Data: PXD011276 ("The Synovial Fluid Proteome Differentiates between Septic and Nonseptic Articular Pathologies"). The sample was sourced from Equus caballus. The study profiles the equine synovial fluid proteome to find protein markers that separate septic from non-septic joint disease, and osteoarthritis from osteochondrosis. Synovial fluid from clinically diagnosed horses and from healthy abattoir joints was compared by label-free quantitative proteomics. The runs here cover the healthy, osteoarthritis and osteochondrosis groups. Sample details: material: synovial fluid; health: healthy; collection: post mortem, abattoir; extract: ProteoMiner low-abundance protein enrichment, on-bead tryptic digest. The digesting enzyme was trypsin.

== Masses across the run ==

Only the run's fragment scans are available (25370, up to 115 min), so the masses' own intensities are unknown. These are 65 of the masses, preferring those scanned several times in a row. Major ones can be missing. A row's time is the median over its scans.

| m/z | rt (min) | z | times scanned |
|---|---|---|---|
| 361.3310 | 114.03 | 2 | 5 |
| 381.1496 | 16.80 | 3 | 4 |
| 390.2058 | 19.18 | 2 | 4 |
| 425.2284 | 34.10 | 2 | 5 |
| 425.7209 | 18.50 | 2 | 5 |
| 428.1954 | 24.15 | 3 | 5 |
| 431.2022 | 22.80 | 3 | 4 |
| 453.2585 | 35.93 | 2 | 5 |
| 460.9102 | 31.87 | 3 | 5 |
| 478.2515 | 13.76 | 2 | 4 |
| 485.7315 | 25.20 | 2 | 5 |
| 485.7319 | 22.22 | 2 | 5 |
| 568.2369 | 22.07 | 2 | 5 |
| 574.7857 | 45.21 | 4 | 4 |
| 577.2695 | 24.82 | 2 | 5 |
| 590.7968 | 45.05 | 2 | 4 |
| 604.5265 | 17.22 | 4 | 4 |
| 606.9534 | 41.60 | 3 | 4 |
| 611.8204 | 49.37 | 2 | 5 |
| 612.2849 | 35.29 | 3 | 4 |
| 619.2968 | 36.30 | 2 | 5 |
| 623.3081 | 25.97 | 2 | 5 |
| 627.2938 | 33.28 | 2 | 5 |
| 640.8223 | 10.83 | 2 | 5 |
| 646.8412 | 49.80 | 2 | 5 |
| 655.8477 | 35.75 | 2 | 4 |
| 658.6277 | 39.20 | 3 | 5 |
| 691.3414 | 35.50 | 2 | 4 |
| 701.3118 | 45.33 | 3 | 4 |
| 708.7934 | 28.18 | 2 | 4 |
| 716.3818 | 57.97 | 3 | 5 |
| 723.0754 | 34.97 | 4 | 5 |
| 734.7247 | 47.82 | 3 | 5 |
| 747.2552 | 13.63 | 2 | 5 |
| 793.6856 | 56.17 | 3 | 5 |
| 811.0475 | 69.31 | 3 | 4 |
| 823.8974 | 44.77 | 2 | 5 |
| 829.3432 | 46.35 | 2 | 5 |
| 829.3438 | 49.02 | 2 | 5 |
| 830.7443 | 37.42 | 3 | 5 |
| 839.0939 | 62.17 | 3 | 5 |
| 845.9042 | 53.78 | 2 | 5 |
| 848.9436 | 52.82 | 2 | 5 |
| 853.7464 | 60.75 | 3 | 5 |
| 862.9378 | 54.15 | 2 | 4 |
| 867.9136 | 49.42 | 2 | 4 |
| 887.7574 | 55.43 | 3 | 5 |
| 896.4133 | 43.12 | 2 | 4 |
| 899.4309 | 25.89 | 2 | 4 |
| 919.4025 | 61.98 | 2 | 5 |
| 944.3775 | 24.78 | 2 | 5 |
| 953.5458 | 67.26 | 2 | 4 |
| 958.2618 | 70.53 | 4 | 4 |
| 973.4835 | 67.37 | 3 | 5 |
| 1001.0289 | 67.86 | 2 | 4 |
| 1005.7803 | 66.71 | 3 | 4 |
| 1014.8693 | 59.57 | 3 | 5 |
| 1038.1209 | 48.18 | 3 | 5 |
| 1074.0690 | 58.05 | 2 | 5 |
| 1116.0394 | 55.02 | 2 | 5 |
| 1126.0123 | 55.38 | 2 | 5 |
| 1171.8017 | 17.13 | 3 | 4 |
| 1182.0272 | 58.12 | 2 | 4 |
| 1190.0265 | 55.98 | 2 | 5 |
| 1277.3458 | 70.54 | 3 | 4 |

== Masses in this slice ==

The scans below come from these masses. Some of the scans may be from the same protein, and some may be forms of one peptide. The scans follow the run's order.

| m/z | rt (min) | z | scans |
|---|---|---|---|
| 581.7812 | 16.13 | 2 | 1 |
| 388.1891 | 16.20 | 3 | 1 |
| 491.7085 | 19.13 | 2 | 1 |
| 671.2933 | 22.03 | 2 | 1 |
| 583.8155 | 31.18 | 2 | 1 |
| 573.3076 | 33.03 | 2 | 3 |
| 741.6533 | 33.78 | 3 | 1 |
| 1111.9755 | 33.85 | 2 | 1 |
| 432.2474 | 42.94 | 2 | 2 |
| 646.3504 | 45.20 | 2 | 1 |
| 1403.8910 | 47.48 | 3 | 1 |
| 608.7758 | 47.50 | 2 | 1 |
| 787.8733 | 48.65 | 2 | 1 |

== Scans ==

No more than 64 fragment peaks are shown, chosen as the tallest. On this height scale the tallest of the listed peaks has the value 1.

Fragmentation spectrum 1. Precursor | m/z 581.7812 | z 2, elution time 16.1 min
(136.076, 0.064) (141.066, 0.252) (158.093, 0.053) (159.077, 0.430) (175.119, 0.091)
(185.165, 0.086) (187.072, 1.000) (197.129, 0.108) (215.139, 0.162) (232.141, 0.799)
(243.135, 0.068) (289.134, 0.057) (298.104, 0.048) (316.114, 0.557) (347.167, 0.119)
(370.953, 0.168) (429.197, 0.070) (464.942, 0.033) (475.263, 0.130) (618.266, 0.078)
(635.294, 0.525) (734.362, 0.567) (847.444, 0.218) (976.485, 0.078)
Sequence: GEEIVC(cam)KDGR
Estimated probability: 0.99
Peaks accounted for: 175.119 is y1 | 232.141 is y2 | 347.167 is y3 | 475.263 is y4 | 635.294 is y5 | 734.362 is y6 | 847.444 is y7 | 976.485 is y8 | 187.072 is b2 | 316.114 is b3 | 429.197 is b4 | 158.093 is y1-NH3 | 618.266 is y5-NH3 | 298.104 is b3-H2O | 159.077 is a2 | 215.139 is internal EI-CO | 243.135 is internal EI | 289.134 is internal C(cam)K

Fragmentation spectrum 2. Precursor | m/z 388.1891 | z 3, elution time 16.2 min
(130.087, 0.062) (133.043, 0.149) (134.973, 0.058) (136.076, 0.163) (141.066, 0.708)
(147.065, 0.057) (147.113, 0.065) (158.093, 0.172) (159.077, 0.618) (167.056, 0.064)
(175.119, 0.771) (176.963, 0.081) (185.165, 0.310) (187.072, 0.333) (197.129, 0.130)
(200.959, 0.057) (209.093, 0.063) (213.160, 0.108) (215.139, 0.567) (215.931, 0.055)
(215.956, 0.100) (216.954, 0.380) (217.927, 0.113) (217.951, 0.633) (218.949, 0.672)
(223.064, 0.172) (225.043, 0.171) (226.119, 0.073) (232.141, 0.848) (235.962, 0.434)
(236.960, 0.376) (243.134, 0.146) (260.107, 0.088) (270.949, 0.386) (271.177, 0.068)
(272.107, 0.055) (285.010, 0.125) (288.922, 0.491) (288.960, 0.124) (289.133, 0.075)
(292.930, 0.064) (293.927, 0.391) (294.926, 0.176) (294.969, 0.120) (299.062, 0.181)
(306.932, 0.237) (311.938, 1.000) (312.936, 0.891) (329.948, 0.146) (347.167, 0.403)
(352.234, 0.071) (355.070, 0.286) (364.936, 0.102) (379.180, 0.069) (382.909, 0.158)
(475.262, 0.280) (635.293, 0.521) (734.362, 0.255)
The same neutral mass as scan 1, in a different charge state and at about the same time. Shared peaks include scan 1's b2, y1, y2, y3, y4, y5 and y6.
Sequence: GEEIVC(cam)KDGR
Estimated probability: 0.99
Peaks accounted for: 175.119 is y1 | 232.141 is y2 | 347.167 is y3 | 475.262 is y4 | 635.293 is y5 | 734.362 is y6 | 187.072 is b2 | 158.093 is y1-NH3 | 159.077 is a2 | 133.043 is immonium C(cam)

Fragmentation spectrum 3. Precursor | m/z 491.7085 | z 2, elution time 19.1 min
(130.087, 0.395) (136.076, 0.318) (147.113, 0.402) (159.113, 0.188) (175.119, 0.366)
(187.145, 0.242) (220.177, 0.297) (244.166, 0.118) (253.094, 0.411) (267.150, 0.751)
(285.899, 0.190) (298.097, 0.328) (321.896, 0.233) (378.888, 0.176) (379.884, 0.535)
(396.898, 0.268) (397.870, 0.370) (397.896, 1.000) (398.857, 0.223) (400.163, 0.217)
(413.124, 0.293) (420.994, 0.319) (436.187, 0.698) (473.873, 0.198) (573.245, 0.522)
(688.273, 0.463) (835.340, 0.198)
Sequence: FFDHC(cam)EK
Estimated probability: 0.99
Peaks accounted for: 147.113 is y1 | 436.187 is y3 | 573.245 is y4 | 688.273 is y5 | 835.340 is y6 | 130.087 is y1-NH3 | 267.150 is a2 | 400.163 is internal FDH | 413.124 is internal DHC(cam)

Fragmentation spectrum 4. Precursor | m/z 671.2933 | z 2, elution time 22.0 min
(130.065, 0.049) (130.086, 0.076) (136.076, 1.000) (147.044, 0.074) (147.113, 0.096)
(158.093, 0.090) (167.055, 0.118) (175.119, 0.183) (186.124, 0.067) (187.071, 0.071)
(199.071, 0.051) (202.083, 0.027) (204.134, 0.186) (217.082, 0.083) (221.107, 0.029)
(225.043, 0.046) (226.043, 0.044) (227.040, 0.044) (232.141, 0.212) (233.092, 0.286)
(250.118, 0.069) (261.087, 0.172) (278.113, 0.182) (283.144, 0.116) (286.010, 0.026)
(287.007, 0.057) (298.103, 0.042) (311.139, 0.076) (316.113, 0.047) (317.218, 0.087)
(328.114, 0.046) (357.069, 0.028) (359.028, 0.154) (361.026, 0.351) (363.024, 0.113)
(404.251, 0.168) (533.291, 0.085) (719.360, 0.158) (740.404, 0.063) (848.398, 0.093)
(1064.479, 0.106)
Sequence: YNSEEGEESLGK
Estimated probability: 0.99
Peaks accounted for: 147.113 is y1 | 204.134 is y2 | 317.218 is y3 | 404.251 is y4 | 533.291 is y5 | 719.360 is y7 | 848.398 is y8 | 1064.479 is y10 | 278.113 is b2 | 130.086 is y1-NH3 | 186.124 is y2-H2O | 261.087 is b2-NH3 | 250.118 is a2 | 187.071 is internal EG | 199.071 is internal SE-H2O | 202.083 is internal NS | 217.082 is internal SE | 298.103 is internal EEG-H2O | 316.113 is internal EEG | 136.076 is immonium Y

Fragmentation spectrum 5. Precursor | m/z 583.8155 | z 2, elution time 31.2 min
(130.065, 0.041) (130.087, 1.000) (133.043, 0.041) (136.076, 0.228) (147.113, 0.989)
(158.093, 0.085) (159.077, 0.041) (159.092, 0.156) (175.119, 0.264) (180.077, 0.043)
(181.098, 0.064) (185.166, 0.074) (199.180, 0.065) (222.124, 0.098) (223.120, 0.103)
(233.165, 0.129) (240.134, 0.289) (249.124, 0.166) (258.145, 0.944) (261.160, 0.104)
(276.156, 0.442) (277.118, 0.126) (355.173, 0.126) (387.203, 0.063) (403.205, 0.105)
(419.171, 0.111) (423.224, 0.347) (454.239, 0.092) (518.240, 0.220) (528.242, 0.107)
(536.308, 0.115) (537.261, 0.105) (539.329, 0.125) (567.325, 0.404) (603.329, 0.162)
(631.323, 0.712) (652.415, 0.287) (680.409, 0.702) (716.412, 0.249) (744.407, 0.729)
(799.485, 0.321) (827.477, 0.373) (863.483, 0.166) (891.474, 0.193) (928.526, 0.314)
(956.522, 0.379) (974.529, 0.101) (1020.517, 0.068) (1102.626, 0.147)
Sequence: M(ox)RDVILFEK
Estimated probability: 0.99
Peaks accounted for: 147.113 is y1 | 276.156 is y2 | 423.224 is y3 | 536.308 is y4 | 863.483 is y7 | 419.171 is b3 | 518.240 is b4 | 631.323 is b5 | 744.407 is b6 | 891.474 is b7 | 1020.517 is b8 | 130.087 is y1-NH3 | 258.145 is y2-H2O | 355.173 is b3-CH4SO | 454.239 is b4-CH4SO | 567.325 is b5-CH4SO | 680.409 is b6-CH4SO | 827.477 is b7-CH4SO | 956.522 is b8-CH4SO | 603.329 is a5 | 716.412 is a6 | 233.165 is internal LF-CO | 249.124 is internal FE-CO | 261.160 is internal LF | 277.118 is internal FE

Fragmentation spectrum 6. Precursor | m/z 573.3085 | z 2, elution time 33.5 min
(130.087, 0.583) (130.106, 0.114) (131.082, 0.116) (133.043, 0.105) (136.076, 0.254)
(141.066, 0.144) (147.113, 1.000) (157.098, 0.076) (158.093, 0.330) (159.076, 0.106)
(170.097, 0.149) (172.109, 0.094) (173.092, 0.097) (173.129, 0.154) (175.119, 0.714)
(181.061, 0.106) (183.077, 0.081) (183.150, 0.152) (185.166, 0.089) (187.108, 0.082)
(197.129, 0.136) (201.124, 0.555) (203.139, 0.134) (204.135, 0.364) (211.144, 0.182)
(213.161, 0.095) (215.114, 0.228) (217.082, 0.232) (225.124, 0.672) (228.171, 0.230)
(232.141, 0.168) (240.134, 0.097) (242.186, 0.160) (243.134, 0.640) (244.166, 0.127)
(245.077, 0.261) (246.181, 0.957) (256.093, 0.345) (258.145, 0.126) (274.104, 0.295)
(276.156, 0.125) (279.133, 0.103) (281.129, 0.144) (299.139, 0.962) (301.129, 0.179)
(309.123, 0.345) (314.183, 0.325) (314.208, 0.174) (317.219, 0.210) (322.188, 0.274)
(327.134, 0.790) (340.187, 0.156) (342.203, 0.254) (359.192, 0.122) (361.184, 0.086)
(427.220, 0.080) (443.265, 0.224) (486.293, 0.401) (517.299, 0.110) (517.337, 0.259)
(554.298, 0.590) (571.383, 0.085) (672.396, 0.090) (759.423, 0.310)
Sequence: ASDLSVSPLEK
Estimated probability: 0.99
Peaks accounted for: 147.113 is y1 | 276.156 is y2 | 486.293 is y4 | 672.396 is y6 | 759.423 is y7 | 159.076 is b2 | 274.104 is b3 | 130.087 is y1-NH3 | 258.145 is y2-H2O | 141.066 is b2-H2O | 256.093 is b3-H2O | 131.082 is a2 | 340.187 is internal PLE | 427.220 is internal SPLE

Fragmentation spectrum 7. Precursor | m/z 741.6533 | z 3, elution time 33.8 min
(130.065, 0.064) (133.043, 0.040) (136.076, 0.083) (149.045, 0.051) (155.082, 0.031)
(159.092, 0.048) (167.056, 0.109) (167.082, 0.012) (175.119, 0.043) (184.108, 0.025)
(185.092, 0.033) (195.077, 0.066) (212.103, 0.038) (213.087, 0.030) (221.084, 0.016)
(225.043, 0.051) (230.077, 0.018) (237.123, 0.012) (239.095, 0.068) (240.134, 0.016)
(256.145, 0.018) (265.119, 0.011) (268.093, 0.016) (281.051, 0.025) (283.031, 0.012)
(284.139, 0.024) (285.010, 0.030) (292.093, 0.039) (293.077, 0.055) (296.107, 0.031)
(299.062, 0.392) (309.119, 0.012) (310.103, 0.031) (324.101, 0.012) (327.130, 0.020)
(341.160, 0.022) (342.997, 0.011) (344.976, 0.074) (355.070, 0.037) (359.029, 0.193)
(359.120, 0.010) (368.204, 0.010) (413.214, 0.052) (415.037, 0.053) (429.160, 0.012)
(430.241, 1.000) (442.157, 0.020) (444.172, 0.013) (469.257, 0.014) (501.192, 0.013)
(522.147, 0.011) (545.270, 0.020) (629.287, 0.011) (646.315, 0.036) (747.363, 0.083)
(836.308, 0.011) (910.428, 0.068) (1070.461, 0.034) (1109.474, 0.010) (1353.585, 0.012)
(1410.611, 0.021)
Sequence: NPDNDEKGPWC(cam)YTTDPGTR
Estimated probability: 0.99
Peaks accounted for: 175.119 is y1 | 430.241 is y4 | 545.270 is y5 | 646.315 is y6 | 747.363 is y7 | 910.428 is y8 | 1070.461 is y9 | 1353.585 is y11 | 1410.611 is y12 | 212.103 is b2 | 327.130 is b3 | 413.214 is y4-NH3 | 629.287 is y6-NH3 | 195.077 is b2-NH3 | 309.119 is b3-H2O | 310.103 is b3-NH3 | 184.108 is a2 | 155.082 is internal GP | 185.092 is internal PD-CO | 213.087 is internal PD | 230.077 is internal DN | 237.123 is internal YT-CO | 256.145 is internal PW-CO | 265.119 is internal YT | 284.139 is internal PW | 296.107 is internal C(cam)Y-CO | 324.101 is internal C(cam)Y | 341.160 is internal GPW | 359.120 is internal NDE | 442.157 is internal PDND | 444.172 is internal PWC(cam) | 469.257 is internal KGPW | 501.192 is internal GPWC(cam) | 133.043 is immonium C(cam) | 136.076 is immonium Y | 159.092 is immonium W

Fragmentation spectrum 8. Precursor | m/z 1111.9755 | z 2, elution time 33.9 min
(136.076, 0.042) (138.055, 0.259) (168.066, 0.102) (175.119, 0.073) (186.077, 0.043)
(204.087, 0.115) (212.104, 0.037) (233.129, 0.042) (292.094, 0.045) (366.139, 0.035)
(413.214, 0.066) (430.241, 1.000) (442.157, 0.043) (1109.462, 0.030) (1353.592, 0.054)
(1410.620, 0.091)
The same neutral mass as scan 7, at another charge and at about the same time. The peaks in common include that scan's b2, y1, y4, y11 and y12.
Sequence: NPDNDEKGPWC(cam)YTTDPGTR
Estimated probability: 0.90
Peaks accounted for: 175.119 is y1 | 430.241 is y4 | 1353.592 is y11 | 1410.620 is y12 | 212.104 is b2 | 413.214 is y4-NH3 | 442.157 is internal PDND | 136.076 is immonium Y

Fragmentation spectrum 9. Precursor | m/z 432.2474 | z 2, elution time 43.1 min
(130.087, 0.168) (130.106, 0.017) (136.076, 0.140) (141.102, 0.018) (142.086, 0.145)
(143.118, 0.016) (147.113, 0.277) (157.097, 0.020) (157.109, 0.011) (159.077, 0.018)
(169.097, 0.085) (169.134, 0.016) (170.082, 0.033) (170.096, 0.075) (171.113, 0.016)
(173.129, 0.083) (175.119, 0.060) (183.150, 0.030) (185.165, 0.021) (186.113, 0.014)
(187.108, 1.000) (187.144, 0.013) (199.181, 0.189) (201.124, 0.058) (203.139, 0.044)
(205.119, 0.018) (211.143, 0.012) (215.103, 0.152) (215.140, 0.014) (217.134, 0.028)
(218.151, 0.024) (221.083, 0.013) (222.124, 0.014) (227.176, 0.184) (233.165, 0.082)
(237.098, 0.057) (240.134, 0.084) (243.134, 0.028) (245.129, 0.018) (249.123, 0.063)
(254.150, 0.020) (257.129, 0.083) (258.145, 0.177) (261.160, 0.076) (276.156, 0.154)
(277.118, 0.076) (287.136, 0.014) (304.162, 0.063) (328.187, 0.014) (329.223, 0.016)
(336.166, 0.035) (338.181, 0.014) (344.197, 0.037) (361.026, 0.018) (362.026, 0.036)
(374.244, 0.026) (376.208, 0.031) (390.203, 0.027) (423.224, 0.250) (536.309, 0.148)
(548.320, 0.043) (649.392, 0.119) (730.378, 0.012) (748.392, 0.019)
Compared with scan 5, the neutral mass is about 303.14 Da lighter. Recurring here: that scan's y1, y2, y3 and y4. Shifted by that mass: scan 5's b4 to 215.103 (b2 here), b5 to 328.187 (b3 here).
Sequence: DVILFEK
Estimated probability: 0.99
Peaks accounted for: 147.113 is y1 | 276.156 is y2 | 423.224 is y3 | 536.309 is y4 | 649.392 is y5 | 215.103 is b2 | 328.187 is b3 | 130.087 is y1-NH3 | 258.145 is y2-H2O | 187.108 is a2 | 199.181 is internal IL-CO | 227.176 is internal IL | 233.165 is internal LF-CO | 249.123 is internal FE-CO | 261.160 is internal LF | 277.118 is internal FE | 374.244 is internal ILF | 390.203 is internal LFE

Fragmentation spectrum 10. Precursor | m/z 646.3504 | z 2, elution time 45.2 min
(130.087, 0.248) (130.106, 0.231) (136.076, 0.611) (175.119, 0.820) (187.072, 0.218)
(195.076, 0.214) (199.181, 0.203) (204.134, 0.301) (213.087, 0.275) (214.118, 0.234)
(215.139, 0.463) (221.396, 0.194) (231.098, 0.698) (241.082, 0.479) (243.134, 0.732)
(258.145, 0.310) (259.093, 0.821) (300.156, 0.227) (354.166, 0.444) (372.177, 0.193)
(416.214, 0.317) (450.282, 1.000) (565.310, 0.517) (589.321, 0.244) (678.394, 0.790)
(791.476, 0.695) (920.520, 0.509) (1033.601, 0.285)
Sequence: EELELLDKFR
Estimated probability: 0.99
Peaks accounted for: 175.119 is y1 | 450.282 is y3 | 565.310 is y4 | 678.394 is y5 | 791.476 is y6 | 920.520 is y7 | 1033.601 is y8 | 259.093 is b2 | 372.177 is b3 | 241.082 is b2-H2O | 354.166 is b3-H2O | 231.098 is a2 | 215.139 is internal EL-CO | 243.134 is internal EL

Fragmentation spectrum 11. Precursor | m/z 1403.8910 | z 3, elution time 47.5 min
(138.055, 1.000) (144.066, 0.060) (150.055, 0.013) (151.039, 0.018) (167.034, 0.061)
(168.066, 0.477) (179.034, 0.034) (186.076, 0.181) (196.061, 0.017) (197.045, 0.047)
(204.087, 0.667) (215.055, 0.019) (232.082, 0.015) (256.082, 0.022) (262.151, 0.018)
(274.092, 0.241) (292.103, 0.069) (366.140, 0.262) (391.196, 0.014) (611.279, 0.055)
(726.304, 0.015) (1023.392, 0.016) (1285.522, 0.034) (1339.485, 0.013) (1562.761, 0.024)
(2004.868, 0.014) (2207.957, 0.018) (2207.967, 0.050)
Sequence: LN(HexNAc4Hex5NeuAc2)YTLDYVC(cam)HDGYESR
Estimated probability: 0.90
Peaks accounted for: 262.151 is y2 | 611.279 is y5 | 726.304 is y6 | 1023.392 is y8 | 1285.522 is y10 | 391.196 is b3 | 138.055 is ox HexNAc fragment | 144.066 is ox HexNAc fragment | 168.066 is ox HexNAc-2H2O | 186.076 is ox HexNAc-H2O | 204.087 is ox HexNAc | 274.092 is ox NeuAc-H2O | 292.103 is ox NeuAc | 366.140 is ox HexHexNAc | 2004.868 is Y0 | 2207.957 is Y1

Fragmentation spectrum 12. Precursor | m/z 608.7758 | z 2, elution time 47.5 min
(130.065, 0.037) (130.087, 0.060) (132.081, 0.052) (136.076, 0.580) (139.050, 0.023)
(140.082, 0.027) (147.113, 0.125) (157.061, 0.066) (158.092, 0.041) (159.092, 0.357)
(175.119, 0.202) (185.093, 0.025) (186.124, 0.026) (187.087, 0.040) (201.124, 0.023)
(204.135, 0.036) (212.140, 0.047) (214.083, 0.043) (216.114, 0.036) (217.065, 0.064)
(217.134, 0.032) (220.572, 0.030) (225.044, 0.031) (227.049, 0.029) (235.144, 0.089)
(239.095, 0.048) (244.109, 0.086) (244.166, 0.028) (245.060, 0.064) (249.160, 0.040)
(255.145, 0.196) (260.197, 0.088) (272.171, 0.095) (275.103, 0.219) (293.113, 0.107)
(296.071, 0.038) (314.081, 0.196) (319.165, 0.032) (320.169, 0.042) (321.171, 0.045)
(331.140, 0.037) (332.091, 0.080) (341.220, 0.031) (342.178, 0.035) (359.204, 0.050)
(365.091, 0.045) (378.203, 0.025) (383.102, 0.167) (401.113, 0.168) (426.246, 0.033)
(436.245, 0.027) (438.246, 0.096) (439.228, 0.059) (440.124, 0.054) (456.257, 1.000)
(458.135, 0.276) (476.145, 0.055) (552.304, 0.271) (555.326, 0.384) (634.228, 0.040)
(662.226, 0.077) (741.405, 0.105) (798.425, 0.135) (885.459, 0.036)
Sequence: C(pyrocam)TSSGWVPSPR
Estimated probability: 0.75
Peaks accounted for: 175.119 is y1 | 272.171 is y2 | 359.204 is y3 | 456.257 is y4 | 555.326 is y5 | 741.405 is y6 | 798.425 is y7 | 885.459 is y8 | 245.060 is b2 | 332.091 is b3 | 476.145 is b5 | 662.226 is b6 | 158.092 is y1-NH3 | 255.145 is y2-NH3 | 342.178 is y3-NH3 | 438.246 is y4-H2O | 439.228 is y4-NH3 | 227.049 is b2-H2O | 314.081 is b3-H2O | 401.113 is b4-H2O | 458.135 is b5-H2O | 217.065 is a2 | 634.228 is a6 | 185.093 is internal PS | 216.114 is internal GW-CO | 244.109 is internal GW | 331.140 is internal SGW | 159.092 is immonium W

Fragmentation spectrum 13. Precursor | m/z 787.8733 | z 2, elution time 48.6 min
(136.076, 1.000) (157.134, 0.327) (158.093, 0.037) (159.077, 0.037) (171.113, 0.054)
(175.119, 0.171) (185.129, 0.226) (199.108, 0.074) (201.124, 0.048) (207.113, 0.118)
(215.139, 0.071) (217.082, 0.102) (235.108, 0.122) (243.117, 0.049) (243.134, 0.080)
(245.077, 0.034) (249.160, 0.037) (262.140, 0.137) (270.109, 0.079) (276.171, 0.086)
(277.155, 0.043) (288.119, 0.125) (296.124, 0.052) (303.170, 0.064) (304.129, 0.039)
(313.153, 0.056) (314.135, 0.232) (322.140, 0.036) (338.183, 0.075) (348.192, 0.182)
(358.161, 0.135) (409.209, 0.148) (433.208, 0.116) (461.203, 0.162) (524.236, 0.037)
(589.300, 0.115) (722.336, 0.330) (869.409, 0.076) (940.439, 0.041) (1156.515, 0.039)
Sequence: ALYASEAFPTDFKD
Estimated probability: 0.99
Peaks accounted for: 262.140 is y2 | 409.209 is y3 | 524.236 is y4 | 722.336 is y6 | 869.409 is y7 | 940.439 is y8 | 1156.515 is y10 | 185.129 is b2 | 348.192 is b3 | 157.134 is a2 | 159.077 is internal AS | 171.113 is internal PT-CO | 199.108 is internal PT | 207.113 is internal YA-CO | 217.082 is internal SE | 235.108 is internal YA | 249.160 is internal LY-CO | 270.109 is internal ASE-H2O | 276.171 is internal FK | 277.155 is internal LY | 288.119 is internal ASE | 296.124 is internal PTD-H2O | 304.129 is internal YAS-H2O | 314.135 is internal PTD | 322.140 is internal YAS | 461.203 is internal FPTD | 589.300 is internal PTDFK | 136.076 is immonium Y

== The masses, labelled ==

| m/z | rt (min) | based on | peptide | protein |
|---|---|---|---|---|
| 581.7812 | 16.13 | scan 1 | GEEIVC(cam)KDGR | CFH |
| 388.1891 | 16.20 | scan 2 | GEEIVC(cam)KDGR | CFH |
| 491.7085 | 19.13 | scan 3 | FFDHC(cam)EK | MINPP1 |
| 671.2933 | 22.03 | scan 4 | YNSEEGEESLGK | RARRES1 |
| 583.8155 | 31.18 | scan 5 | M(ox)RDVILFEK | PLG |
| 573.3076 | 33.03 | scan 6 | ASDLSVSPLEK | Pro-cathepsin H (A0A5F5PZT3) |
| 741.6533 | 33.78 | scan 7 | NPDNDEKGPWC(cam)YTTDPGTR | PLG |
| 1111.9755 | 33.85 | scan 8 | NPDNDEKGPWC(cam)YTTDPGTR | PLG |
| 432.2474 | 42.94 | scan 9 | DVILFEK | PLG |
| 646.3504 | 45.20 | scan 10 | EELELLDKFR | SERPINA3 |
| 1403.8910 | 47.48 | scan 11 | LN(HexNAc4Hex5NeuAc2)YTLDYVC(cam)HDGYESR | CFH |
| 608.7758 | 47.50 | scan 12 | C(pyrocam)TSSGWVPSPR (uncertain) | CFH, if the peptide is right |
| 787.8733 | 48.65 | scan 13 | ALYASEAFPTDFKD | SERPINA3 |

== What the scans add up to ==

- Scans 1, 2 and 11: 2 peptides of Complement factor H (CFH, F7E3H8). These scans cover residues 536-551 and 854-863 of its 1192 residues. Scan 12 may belong here too.
- Scans 5, 7, 8 and 9: 3 peptides of Plasminogen (PLG, A0A9L0SQ87). These scans cover residues 155-163 and 221-239 of its 878 residues.
- Scans 10 and 13: 2 peptides of Serpin family A member 3 (SERPINA3, F6ZLR1). These scans cover residues 195-204 and 209-222 of its 474 residues.